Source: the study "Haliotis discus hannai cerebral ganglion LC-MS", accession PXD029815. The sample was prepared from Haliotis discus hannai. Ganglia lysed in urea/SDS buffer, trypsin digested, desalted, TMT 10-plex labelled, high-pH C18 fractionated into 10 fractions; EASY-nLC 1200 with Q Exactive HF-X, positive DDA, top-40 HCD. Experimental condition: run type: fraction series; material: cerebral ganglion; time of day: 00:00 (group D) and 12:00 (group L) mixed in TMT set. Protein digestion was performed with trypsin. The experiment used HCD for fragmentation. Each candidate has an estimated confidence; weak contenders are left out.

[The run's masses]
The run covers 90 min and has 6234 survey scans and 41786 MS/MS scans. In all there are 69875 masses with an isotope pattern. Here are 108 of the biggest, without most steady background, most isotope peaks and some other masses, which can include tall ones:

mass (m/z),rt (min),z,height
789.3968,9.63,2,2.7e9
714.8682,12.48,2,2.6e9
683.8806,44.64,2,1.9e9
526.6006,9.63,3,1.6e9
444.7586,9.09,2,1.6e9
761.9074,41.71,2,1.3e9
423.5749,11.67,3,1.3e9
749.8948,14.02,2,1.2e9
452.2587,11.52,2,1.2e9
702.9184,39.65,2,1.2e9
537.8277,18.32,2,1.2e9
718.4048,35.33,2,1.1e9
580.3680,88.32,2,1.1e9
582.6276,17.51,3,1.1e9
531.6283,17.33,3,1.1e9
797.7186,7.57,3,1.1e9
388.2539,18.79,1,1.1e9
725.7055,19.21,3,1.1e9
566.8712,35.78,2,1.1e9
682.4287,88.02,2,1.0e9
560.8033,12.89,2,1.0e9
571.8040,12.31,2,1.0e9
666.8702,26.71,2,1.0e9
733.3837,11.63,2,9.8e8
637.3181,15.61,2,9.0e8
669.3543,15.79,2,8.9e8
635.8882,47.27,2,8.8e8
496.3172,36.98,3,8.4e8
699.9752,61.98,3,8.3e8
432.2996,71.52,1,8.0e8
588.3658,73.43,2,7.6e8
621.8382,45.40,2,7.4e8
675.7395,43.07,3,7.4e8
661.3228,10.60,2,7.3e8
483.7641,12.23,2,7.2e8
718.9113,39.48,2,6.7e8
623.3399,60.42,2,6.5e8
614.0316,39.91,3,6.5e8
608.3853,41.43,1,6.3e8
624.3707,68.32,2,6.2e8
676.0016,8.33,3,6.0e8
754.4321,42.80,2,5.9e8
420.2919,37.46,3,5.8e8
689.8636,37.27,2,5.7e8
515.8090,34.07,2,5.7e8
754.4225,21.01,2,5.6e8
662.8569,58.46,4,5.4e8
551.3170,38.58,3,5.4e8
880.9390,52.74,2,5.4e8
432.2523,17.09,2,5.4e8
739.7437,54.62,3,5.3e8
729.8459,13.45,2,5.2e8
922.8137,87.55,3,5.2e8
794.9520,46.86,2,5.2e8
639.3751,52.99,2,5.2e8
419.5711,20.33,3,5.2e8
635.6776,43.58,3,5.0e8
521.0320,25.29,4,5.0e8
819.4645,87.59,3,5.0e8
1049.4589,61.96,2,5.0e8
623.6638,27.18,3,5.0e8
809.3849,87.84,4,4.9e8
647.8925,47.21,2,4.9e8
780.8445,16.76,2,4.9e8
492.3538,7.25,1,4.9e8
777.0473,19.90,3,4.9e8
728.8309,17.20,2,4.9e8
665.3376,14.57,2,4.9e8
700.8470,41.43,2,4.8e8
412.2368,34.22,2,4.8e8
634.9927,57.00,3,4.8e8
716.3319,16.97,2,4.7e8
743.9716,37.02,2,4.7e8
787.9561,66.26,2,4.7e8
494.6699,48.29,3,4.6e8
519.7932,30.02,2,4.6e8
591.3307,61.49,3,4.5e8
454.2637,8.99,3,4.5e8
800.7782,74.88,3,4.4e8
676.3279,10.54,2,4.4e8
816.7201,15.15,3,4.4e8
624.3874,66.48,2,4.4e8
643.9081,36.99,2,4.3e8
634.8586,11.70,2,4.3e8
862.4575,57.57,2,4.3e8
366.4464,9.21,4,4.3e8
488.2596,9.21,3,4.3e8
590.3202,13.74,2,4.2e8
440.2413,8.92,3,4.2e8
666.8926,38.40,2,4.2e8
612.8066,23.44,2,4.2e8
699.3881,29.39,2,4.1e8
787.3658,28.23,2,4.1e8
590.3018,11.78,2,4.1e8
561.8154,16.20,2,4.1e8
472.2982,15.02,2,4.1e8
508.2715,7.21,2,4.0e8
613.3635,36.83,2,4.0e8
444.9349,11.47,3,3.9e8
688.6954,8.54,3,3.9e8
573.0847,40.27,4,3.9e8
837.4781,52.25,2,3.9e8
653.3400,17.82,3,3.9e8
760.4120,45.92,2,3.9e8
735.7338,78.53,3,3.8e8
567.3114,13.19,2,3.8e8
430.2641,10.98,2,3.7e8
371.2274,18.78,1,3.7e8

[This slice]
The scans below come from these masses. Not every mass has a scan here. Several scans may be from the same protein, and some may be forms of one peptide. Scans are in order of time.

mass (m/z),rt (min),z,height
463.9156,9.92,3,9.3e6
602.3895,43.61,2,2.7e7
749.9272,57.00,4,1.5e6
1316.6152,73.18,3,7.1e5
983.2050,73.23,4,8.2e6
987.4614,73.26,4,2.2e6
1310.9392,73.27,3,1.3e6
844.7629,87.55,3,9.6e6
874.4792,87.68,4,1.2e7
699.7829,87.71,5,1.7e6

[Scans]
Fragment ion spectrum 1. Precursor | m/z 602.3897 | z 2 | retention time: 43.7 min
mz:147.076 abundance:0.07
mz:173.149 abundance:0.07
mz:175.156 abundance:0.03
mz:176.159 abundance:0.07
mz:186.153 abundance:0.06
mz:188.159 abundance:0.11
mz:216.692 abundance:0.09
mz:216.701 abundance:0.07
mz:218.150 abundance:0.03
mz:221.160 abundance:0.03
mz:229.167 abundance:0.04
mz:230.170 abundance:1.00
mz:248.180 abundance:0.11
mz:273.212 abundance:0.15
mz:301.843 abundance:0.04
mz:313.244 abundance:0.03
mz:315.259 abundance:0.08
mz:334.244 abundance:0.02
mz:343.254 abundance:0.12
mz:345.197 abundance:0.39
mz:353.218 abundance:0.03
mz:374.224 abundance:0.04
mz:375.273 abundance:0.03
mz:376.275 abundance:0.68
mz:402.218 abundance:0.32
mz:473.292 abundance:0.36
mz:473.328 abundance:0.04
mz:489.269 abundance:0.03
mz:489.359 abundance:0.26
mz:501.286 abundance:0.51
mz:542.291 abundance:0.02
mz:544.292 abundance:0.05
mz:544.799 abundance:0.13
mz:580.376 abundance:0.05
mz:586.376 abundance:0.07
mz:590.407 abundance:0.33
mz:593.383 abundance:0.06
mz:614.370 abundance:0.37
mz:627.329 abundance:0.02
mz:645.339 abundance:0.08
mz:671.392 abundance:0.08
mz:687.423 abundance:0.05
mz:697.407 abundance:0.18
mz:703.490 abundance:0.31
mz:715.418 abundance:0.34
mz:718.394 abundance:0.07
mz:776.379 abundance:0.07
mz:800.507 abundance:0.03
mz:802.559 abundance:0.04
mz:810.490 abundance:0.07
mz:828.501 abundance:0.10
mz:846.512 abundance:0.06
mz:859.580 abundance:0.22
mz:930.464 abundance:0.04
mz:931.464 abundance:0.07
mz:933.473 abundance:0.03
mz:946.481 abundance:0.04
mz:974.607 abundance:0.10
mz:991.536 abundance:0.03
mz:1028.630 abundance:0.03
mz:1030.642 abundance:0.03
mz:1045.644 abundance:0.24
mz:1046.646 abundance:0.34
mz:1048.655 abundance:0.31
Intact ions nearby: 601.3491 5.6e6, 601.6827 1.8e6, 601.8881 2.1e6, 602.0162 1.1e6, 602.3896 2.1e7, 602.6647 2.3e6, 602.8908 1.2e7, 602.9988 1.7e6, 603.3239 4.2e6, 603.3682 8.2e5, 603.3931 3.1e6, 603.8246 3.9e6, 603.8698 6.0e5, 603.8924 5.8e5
Leading candidate: [+229.1629]-DGVLTIK[+229.1629] - 90%
Protein: Hsp20 (hsp20, A0A165BF35, Haliotis discus)
Fragment ions: tag ion = 230.170, b1 = 345.197, a2 = 374.224, y1 = 376.275, b2 = 402.218, a3 = 473.292, y2 = 489.359, b3 = 501.286, a4 = 586.376, y3 = 590.407, precursor-H2O^2 = 593.383, b4 = 614.370, a5 = 687.423, b5-H2O = 697.407, y4 = 703.490, b5 = 715.418, a6 = 800.507, y5 = 802.559, b6-H2O = 810.490, b6 = 828.501, y6 = 859.580

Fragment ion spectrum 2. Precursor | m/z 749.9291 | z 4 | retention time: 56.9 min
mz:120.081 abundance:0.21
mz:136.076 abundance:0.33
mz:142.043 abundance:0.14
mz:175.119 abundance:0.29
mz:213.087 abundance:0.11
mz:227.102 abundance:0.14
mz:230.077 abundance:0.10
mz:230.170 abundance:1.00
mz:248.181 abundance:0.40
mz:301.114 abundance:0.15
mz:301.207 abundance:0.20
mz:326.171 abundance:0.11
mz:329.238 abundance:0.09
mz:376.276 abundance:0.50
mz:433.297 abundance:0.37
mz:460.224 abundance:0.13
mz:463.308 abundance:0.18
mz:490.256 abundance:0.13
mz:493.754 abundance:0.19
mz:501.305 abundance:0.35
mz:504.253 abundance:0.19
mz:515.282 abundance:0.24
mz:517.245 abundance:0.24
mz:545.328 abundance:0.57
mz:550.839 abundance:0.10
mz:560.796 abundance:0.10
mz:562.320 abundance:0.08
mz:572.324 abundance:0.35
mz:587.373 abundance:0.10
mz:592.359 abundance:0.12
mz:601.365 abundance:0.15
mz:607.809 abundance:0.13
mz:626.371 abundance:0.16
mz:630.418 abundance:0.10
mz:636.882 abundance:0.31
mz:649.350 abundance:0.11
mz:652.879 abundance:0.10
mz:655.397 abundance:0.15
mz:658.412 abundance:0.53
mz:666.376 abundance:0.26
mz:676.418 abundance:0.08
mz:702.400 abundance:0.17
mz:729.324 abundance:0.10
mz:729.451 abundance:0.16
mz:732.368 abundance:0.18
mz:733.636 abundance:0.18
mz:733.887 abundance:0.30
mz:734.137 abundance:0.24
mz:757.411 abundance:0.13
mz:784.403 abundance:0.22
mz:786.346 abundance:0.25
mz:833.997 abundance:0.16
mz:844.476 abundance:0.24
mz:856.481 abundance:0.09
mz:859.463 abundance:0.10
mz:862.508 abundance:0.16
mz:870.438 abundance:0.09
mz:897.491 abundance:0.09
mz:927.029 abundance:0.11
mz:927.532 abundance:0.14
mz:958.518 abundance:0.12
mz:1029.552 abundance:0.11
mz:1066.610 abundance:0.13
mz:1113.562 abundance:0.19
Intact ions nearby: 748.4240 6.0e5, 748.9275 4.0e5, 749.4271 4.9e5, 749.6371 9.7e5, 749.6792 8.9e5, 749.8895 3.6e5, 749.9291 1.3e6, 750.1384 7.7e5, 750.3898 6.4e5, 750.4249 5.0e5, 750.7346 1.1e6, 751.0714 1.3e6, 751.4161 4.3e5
Leading candidate: [+229.1629]-APFIADNAIEGPPSK[+229.1629]K[+229.1629]PALENQ at M+2 - 90%
Protein: Hsp20 (hsp20, A0A165BF35, Haliotis discus)
Fragment ions: immonium F = 120.081, tag ion = 230.170, b1 = 301.207, b3 = 545.328, a4 = 630.418, b4 = 658.412, b5 = 729.451, y11^2 = 833.997, b6 = 844.476, y12^2 = 862.508, y13^2 = 927.029, y13^2 iso1 = 927.532, b7 = 958.518, b8 = 1029.552

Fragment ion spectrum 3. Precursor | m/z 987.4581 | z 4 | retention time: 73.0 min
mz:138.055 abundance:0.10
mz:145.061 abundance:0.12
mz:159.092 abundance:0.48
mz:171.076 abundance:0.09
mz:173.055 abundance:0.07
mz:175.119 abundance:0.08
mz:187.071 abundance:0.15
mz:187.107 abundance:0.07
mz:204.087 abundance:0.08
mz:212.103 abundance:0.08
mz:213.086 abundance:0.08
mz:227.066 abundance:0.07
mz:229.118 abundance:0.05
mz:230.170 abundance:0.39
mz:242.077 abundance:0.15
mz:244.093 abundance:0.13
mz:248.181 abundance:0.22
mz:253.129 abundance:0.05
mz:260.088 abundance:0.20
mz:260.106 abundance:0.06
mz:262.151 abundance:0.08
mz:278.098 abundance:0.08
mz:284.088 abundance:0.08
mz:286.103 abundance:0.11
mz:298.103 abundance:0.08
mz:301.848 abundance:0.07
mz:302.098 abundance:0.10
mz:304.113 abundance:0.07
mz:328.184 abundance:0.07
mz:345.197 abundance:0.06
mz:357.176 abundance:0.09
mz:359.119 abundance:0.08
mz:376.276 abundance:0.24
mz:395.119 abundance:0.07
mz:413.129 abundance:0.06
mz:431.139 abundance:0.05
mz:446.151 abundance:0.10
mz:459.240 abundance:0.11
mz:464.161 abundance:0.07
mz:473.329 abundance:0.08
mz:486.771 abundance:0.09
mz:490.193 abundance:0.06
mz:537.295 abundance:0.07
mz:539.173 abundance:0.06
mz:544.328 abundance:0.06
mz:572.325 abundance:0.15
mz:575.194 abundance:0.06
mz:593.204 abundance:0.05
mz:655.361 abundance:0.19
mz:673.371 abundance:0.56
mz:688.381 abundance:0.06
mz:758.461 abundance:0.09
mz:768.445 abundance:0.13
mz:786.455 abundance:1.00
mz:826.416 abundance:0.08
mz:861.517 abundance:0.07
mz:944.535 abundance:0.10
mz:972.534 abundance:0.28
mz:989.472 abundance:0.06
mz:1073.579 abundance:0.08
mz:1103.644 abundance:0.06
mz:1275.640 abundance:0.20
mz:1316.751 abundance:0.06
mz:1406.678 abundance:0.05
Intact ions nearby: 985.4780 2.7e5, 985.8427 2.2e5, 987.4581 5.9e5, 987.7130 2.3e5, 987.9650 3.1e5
Leading candidate: [+229.1629]-DNLTLWTSDM[+15.9949]QTEGEDSQK[+229.1629]DQLQDVEGEDGS at M+2 - 85%
Protein: 14-3-3 protein epsilon (A0A977THL8, Haliotis discus)
Fragment ions: y2-H2O = 145.061, immonium W = 159.092, internal DG = 173.055, internal EG = 187.071, internal VE = 229.118, tag ion = 230.170, internal DQ = 244.093, y3-H2O = 260.088, y3 = 278.098, internal GED-H2O = 284.088, internal TSD-H2O = 286.103, internal GED = 302.098, internal TSD = 304.113, b1 = 345.197, internal DQL = 357.176, internal GEDG = 359.119, internal EGED = 431.139, y5-H2O = 446.151, b2 = 459.240, y5 = 464.161, internal WTSD = 490.193, a3 = 544.328, b3 = 572.325, y6-H2O = 575.194, y6 = 593.204, b4-H2O = 655.361, b4 = 673.371, internal DSQK[+229.1629] = 688.381, a5 = 758.461, b5-H2O = 768.445, b5 = 786.455, a6 = 944.535, b6 = 972.534, b7 = 1073.579, b9 = 1275.640

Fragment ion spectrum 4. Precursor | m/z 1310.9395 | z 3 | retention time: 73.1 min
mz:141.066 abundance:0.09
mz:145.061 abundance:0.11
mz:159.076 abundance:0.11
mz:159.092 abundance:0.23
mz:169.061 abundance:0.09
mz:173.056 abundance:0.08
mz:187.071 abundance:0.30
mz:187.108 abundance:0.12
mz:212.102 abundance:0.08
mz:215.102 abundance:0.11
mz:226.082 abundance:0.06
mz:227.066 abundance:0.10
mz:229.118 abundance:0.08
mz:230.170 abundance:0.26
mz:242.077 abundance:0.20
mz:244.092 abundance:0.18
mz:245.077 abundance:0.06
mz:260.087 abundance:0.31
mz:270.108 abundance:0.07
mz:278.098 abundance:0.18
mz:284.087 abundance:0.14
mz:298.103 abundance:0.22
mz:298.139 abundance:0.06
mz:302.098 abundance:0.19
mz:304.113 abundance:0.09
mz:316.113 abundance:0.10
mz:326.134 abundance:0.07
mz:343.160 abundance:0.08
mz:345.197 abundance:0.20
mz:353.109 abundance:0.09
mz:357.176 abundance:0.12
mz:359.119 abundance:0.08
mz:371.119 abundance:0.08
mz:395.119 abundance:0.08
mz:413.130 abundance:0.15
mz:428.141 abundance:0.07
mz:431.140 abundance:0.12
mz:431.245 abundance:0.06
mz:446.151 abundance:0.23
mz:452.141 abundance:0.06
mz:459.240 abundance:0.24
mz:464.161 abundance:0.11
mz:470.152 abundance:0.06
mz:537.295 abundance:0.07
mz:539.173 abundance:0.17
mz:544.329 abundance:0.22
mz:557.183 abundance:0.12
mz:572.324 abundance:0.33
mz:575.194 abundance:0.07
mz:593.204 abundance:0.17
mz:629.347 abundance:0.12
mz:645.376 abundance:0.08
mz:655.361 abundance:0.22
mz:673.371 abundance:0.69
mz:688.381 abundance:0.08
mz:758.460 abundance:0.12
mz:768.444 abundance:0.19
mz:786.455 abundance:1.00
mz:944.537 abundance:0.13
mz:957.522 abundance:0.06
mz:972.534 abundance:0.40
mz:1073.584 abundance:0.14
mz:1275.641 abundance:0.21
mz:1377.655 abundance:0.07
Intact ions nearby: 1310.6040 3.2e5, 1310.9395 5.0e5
Leading candidate: [+229.1629]-DNLTLWTSDMQTEGEDSQK[+229.1629]DQLQDVEGEDGS at M+2 - 85%
Protein: 14-3-3 protein epsilon (A0A977THL8, Haliotis discus)
Fragment ions: y2-H2O = 145.061, internal EG-CO = 159.076, immonium W = 159.092, internal EG-H2O = 169.061, internal DG = 173.056, internal EG = 187.071, internal DV-CO = 187.108, internal DV = 215.102, internal ED-H2O = 227.066, internal VE = 229.118, tag ion = 230.170, internal DQ = 244.092, internal ED = 245.077, y3-H2O = 260.087, y3 = 278.098, internal GED-H2O = 284.087, internal EGE-H2O = 298.103, internal GED = 302.098, internal TSD = 304.113, internal EGE = 316.113, internal QDV = 343.160, b1 = 345.197, internal DQL = 357.176, internal GEDG = 359.119, internal EGED = 431.140, a2 = 431.245, y5-H2O = 446.151, b2 = 459.240, y5 = 464.161, a3 = 544.329, b3 = 572.324, y6-H2O = 575.194, y6 = 593.204, a4 = 645.376, b4-H2O = 655.361, b4 = 673.371, internal DSQK[+229.1629] = 688.381, a5 = 758.460, b5-H2O = 768.444, b5 = 786.455, a6 = 944.537, b6 = 972.534, b7 = 1073.584, b9 = 1275.641

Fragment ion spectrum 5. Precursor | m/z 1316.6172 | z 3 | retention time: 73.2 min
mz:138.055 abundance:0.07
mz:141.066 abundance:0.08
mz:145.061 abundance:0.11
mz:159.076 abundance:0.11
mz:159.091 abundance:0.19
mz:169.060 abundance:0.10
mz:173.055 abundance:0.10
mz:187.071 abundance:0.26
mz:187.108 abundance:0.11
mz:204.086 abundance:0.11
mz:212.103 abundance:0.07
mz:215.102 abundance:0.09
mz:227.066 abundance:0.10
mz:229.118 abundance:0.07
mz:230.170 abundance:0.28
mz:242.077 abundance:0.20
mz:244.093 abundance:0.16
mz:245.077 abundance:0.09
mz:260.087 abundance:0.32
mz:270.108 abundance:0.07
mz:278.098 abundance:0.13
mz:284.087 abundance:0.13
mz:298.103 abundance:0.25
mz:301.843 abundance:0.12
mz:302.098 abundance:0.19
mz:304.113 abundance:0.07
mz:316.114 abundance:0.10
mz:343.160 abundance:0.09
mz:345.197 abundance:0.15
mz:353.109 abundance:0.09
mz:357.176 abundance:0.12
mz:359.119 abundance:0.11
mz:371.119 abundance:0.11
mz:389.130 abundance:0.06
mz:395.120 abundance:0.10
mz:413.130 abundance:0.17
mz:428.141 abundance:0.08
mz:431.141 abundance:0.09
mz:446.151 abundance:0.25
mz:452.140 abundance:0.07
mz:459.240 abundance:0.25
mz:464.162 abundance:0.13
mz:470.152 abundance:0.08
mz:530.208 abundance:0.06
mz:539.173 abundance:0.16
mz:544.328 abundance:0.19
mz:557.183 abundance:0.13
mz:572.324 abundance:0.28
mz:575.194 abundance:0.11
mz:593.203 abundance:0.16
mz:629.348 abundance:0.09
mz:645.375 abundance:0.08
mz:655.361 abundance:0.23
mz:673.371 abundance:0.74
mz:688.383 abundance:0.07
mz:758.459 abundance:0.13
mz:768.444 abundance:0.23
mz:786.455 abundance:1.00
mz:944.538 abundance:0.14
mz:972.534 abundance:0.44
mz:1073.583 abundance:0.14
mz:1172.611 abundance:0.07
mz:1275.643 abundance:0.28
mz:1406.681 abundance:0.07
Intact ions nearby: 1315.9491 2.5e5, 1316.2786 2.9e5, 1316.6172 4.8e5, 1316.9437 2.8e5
Leading candidate: [+229.1629]-DNLTLWTSDM[+15.9949]QTEGEDSQK[+229.1629]DQLQDVEGEDGS at M+3 - 80%
Protein: 14-3-3 protein epsilon (A0A977THL8, Haliotis discus), if the peptide is right
Fragment ions: y2-H2O = 145.061, internal EG-CO = 159.076, immonium W = 159.091, internal EG-H2O = 169.060, internal DG = 173.055, internal EG = 187.071, internal DV-CO = 187.108, internal DV = 215.102, internal ED-H2O = 227.066, internal VE = 229.118, tag ion = 230.170, internal DQ = 244.093, internal ED = 245.077, y3-H2O = 260.087, y3 = 278.098, internal GED-H2O = 284.087, internal EGE-H2O = 298.103, internal GED = 302.098, internal TSD = 304.113, internal EGE = 316.114, internal QDV = 343.160, b1 = 345.197, internal DQL = 357.176, internal GEDG = 359.119, y4-H2O = 389.130, internal EGED = 431.141, y5-H2O = 446.151, b2 = 459.240, y5 = 464.162, a3 = 544.328, b3 = 572.324, y6-H2O = 575.194, y6 = 593.203, a4 = 645.375, b4-H2O = 655.361, b4 = 673.371, internal DSQK[+229.1629] = 688.383, a5 = 758.459, b5-H2O = 768.444, b5 = 786.455, a6 = 944.538, b6 = 972.534, b7 = 1073.583, b9 = 1275.643

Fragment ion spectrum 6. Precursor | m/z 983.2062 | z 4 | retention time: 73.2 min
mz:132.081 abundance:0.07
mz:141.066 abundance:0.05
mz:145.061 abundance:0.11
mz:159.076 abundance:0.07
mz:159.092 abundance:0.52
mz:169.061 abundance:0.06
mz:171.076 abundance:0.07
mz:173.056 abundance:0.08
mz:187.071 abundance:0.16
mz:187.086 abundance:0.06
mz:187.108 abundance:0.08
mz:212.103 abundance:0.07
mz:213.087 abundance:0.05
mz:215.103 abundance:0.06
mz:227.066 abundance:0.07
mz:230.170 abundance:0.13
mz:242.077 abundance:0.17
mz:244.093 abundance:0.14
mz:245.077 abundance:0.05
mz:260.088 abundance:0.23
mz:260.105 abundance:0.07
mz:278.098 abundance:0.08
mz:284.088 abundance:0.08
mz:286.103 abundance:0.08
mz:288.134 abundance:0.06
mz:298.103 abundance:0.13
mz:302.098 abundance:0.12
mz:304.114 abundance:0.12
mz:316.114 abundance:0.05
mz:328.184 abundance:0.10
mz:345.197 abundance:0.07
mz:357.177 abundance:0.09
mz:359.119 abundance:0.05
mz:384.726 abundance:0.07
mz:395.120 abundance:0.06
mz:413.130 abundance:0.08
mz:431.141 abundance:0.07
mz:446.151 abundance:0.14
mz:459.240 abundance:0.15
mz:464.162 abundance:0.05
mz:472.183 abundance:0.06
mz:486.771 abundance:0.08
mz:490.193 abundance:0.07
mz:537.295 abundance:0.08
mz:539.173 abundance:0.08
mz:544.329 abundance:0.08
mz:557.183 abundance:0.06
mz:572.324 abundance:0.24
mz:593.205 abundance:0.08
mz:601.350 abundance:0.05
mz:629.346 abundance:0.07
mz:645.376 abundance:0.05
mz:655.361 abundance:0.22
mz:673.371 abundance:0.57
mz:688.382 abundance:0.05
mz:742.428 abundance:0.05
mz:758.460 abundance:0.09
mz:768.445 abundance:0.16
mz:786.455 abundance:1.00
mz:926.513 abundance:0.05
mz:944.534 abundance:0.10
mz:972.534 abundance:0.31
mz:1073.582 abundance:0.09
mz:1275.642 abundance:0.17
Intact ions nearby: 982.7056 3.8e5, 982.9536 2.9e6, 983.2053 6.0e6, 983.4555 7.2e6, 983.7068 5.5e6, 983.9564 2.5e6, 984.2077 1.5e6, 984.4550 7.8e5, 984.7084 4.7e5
Leading candidate: [+229.1629]-DNLTLWTSDMQTEGEDSQK[+229.1629]DQLQDVEGEDGS at M+1 - 85%
Protein: 14-3-3 protein epsilon (A0A977THL8, Haliotis discus)
Fragment ions: y2-H2O = 145.061, internal EG-CO = 159.076, immonium W = 159.092, internal EG-H2O = 169.061, internal DG = 173.056, internal EG = 187.071, internal DV-CO = 187.108, internal DV = 215.103, internal ED-H2O = 227.066, tag ion = 230.170, internal DQ = 244.093, internal ED = 245.077, y3-H2O = 260.088, internal MQ = 260.105, y3 = 278.098, internal GED-H2O = 284.088, internal TSD-H2O = 286.103, internal WT = 288.134, internal EGE-H2O = 298.103, internal GED = 302.098, internal TSD = 304.114, internal EGE = 316.114, b1 = 345.197, internal DQL = 357.177, internal GEDG = 359.119, internal EGED = 431.141, y5-H2O = 446.151, b2 = 459.240, y5 = 464.162, internal WTSD = 490.193, a3 = 544.329, b3 = 572.324, y6 = 593.205, internal QK[+229.1629]D = 601.350, a4 = 645.376, b4-H2O = 655.361, b4 = 673.371, internal DSQK[+229.1629] = 688.382, a5 = 758.460, b5-H2O = 768.445, b5 = 786.455, a6 = 944.534, b6 = 972.534, b7 = 1073.582, b9 = 1275.642

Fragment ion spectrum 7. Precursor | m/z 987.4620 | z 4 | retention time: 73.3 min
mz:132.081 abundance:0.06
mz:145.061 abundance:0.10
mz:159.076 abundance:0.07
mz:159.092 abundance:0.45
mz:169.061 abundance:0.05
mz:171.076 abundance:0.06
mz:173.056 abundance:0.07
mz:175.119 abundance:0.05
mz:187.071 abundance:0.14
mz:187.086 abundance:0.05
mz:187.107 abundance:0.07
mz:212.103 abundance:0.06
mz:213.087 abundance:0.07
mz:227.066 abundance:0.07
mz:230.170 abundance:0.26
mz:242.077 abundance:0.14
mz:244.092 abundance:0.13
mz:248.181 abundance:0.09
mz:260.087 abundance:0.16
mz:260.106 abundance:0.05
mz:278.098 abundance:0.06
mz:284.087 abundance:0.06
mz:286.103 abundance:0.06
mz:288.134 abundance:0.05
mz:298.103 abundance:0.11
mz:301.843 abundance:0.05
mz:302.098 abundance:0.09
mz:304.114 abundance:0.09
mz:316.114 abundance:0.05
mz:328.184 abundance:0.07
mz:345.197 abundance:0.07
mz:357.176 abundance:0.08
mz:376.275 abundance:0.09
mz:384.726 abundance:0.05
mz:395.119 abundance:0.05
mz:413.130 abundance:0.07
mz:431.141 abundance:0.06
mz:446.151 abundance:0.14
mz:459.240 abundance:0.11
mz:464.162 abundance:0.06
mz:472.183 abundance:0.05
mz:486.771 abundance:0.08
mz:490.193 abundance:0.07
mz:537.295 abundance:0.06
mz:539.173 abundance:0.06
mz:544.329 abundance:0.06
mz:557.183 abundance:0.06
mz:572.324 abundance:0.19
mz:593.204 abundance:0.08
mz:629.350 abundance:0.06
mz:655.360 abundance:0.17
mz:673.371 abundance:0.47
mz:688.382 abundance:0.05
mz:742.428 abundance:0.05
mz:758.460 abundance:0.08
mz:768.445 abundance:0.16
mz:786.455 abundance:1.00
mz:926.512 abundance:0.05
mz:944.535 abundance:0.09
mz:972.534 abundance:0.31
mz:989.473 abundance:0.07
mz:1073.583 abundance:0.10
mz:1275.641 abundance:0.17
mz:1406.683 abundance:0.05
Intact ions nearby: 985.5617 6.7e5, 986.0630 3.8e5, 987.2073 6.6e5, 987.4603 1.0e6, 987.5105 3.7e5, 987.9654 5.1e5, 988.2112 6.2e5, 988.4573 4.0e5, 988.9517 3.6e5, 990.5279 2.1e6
Leading candidate: [+229.1629]-DNLTLWTSDM[+15.9949]QTEGEDSQK[+229.1629]DQLQDVEGEDGS at M+2 - 85%
Protein: 14-3-3 protein epsilon (A0A977THL8, Haliotis discus)
Fragment ions: y2-H2O = 145.061, internal EG-CO = 159.076, immonium W = 159.092, internal EG-H2O = 169.061, internal DG = 173.056, internal EG = 187.071, tag ion = 230.170, internal DQ = 244.092, y3-H2O = 260.087, y3 = 278.098, internal GED-H2O = 284.087, internal TSD-H2O = 286.103, internal WT = 288.134, internal EGE-H2O = 298.103, internal GED = 302.098, internal TSD = 304.114, internal EGE = 316.114, b1 = 345.197, internal DQL = 357.176, internal EGED = 431.141, y5-H2O = 446.151, b2 = 459.240, y5 = 464.162, internal WTSD = 490.193, a3 = 544.329, b3 = 572.324, y6 = 593.204, b4-H2O = 655.360, b4 = 673.371, internal DSQK[+229.1629] = 688.382, a5 = 758.460, b5-H2O = 768.445, b5 = 786.455, a6 = 944.535, b6 = 972.534, b7 = 1073.583, b9 = 1275.641

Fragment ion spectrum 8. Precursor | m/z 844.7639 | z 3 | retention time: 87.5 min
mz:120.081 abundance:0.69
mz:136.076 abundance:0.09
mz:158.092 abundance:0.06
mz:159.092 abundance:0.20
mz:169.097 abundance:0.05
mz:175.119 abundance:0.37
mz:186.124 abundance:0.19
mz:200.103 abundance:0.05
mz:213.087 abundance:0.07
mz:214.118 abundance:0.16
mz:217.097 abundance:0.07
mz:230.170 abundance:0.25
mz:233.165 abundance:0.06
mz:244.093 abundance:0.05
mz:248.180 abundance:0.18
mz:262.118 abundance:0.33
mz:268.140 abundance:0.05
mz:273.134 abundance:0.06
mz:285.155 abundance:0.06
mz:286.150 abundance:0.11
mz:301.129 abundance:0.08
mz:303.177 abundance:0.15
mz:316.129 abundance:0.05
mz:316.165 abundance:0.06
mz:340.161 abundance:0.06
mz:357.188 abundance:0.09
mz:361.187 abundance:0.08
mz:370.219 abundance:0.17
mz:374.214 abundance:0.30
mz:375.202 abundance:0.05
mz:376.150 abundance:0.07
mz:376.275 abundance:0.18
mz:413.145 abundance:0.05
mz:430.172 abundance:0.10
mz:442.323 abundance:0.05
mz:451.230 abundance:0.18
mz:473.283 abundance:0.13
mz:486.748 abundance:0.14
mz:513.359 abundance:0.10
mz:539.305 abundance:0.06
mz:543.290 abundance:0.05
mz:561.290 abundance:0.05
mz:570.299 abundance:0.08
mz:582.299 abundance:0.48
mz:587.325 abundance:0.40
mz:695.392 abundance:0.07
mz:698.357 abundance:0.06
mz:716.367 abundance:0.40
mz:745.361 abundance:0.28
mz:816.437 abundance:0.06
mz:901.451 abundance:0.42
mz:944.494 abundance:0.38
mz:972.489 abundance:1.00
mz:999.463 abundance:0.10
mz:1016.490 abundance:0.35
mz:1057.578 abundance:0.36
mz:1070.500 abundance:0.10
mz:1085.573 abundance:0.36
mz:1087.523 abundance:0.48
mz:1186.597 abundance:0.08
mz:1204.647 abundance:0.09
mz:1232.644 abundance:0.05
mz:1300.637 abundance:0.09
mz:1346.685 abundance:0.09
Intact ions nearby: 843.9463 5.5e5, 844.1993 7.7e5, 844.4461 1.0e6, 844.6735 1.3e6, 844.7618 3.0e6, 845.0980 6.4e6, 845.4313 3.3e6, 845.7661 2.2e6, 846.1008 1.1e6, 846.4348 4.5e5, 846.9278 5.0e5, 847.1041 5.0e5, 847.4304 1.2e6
Leading candidate: NVRPDYVGAIFNVANWENVAQR - 99%
Protein: Superoxide dismutase (A0A5K5D8C7, Haliotis discus)
Fragment ions: immonium F = 120.081, immonium Y = 136.076, y1-NH3 = 158.092, immonium W = 159.092, y1 = 175.119, a2 = 186.124, internal AQ = 200.103, internal PD = 213.087, b2 = 214.118, internal EN = 244.093, internal FN = 262.118, internal NW-CO = 273.134, internal NVA = 285.155, y2-NH3 = 286.150, internal NW = 301.129, y2 = 303.177, internal WE = 316.129, y3-NH3 = 357.188, internal FNV = 361.187, b3 = 370.219, y3 = 374.214, internal IFN = 375.202, internal PDY = 376.150, internal NWE = 430.172, b8^2 = 451.230, y4 = 473.283, b9^2 = 486.748, b10^2 = 543.290, y5-NH3 = 570.299, b5 = 582.299, y5 = 587.325, y6-H2O = 698.357, y6 = 716.367, b6 = 745.361, b8 = 901.451, a9 = 944.494, b9 = 972.489, y8-NH3 = 999.463, y8 = 1016.490, a10 = 1057.578, y9-NH3 = 1070.500, b10 = 1085.573, y9 = 1087.523, y10 = 1186.597, a11 = 1204.647, b11 = 1232.644, y11 = 1300.637, b12 = 1346.685

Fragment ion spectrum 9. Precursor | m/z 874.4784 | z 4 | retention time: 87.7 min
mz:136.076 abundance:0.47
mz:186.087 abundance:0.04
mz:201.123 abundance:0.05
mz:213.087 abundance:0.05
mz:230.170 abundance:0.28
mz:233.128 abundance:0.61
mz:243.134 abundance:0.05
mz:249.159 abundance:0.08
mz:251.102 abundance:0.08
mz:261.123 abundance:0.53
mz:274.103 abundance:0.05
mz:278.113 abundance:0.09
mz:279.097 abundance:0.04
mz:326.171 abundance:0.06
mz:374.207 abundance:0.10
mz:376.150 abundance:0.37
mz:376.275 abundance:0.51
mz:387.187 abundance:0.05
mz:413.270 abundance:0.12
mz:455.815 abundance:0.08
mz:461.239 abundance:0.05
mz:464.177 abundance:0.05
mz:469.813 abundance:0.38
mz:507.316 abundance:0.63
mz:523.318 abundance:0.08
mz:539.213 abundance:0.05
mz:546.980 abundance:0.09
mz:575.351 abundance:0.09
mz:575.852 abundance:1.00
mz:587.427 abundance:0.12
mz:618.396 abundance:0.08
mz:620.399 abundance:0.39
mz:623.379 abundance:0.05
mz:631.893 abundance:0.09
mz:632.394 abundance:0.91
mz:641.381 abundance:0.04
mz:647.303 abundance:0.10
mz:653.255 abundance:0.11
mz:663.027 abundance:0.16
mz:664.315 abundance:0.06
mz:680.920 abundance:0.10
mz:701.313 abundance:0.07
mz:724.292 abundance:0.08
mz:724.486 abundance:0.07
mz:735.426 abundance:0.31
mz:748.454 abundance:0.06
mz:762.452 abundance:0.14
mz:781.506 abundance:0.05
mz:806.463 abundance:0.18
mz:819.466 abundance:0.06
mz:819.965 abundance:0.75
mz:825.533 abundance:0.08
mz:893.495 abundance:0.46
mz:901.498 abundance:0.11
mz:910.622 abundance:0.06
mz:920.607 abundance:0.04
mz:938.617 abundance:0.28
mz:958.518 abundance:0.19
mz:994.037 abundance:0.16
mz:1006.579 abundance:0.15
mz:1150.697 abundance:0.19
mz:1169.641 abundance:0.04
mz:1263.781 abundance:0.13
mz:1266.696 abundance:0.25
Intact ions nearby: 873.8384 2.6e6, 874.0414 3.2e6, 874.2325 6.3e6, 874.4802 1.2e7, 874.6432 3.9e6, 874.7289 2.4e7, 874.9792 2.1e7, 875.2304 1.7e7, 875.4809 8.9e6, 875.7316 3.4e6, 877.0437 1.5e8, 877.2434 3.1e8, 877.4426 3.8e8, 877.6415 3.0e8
Leading candidate: [+229.1629]-K[+229.1629]HTLPDLPYDYNALEPYISADIMK[+229.1629] - 99%
Protein: Superoxide dismutase (A0A5K5D8C7, Haliotis discus)
Fragment ions: immonium Y = 136.076, internal NA = 186.087, internal IS = 201.123, internal PD = 213.087, tag ion = 230.170, internal PY-CO = 233.128, internal LE = 243.134, internal YD-CO = 251.102, internal PY = 261.123, internal SAD = 274.103, internal YN = 278.113, internal YD = 279.097, internal LPD = 326.171, internal LPY = 374.207, internal PYD = 376.150, y1 = 376.275, internal ISAD = 387.187, b3^2 = 413.270, internal PYIS = 461.239, internal DYNA = 464.177, b4^2 = 469.813, y2 = 507.316, internal PYDY = 539.213, b10^3 = 546.980, b6^2 = 575.852, b1 = 587.427, y3 = 620.399, b7^2 = 632.394, internal PYISAD = 647.303, internal PYDYN = 653.255, b13^3 = 663.027, b8^2 = 680.920, internal PDLPYD = 701.313, internal PYDYNA = 724.292, b2 = 724.486, y4 = 735.426, b9^2 = 762.452, y5 = 806.463, b10^2 = 819.965, b3 = 825.533, y6 = 893.495, b11^2 = 901.498, a4 = 910.622, b4-H2O = 920.607, b4 = 938.617, b12^2 = 958.518, b13^2 = 994.037, y7 = 1006.579, b6 = 1150.697, y8 = 1169.641, b7 = 1263.781, y9 = 1266.696

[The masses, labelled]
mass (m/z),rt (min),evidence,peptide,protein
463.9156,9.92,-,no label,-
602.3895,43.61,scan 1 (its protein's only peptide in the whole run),[+229.1629]-DGVLTIK[+229.1629],hsp20 (rests on one peptide)
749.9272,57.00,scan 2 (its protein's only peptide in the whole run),[+229.1629]-APFIADNAIEGPPSK[+229.1629]K[+229.1629]PALENQ at M+2,hsp20 (rests on one peptide)
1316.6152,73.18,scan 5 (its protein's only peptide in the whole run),[+229.1629]-DNLTLWTSDM[+15.9949]QTEGEDSQK[+229.1629]DQLQDVEGEDGS at M+3 (uncertain),"14-3-3 protein epsilon (A0A977THL8), if the peptide is right (rests on one peptide)"
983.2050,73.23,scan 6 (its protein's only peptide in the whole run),[+229.1629]-DNLTLWTSDMQTEGEDSQK[+229.1629]DQLQDVEGEDGS at M+1,14-3-3 protein epsilon (A0A977THL8) (rests on one peptide)
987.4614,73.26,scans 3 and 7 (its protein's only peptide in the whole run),[+229.1629]-DNLTLWTSDM[+15.9949]QTEGEDSQK[+229.1629]DQLQDVEGEDGS at M+2,14-3-3 protein epsilon (A0A977THL8) (rests on one peptide)
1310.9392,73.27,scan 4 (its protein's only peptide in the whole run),[+229.1629]-DNLTLWTSDMQTEGEDSQK[+229.1629]DQLQDVEGEDGS at M+2,14-3-3 protein epsilon (A0A977THL8) (rests on one peptide)
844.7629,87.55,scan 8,NVRPDYVGAIFNVANWENVAQR,Superoxide dismutase (A0A5K5D8C7)
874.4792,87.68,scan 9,[+229.1629]-K[+229.1629]HTLPDLPYDYNALEPYISADIMK[+229.1629],Superoxide dismutase (A0A5K5D8C7)
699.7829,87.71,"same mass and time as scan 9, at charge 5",[+229.1629]-K[+229.1629]HTLPDLPYDYNALEPYISADIMK[+229.1629],Superoxide dismutase (A0A5K5D8C7)

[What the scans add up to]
- Scans 1 and 2: 2 peptides of Hsp20 (hsp20, A0A165BF35, Haliotis discus). These scans cover residues 140-168 of its 168 residues.
- Scans 8 and 9: 2 peptides of Superoxide dismutase (A0A5K5D8C7, Haliotis discus). These scans cover residues 27-50 and 197-218 of its 226 residues.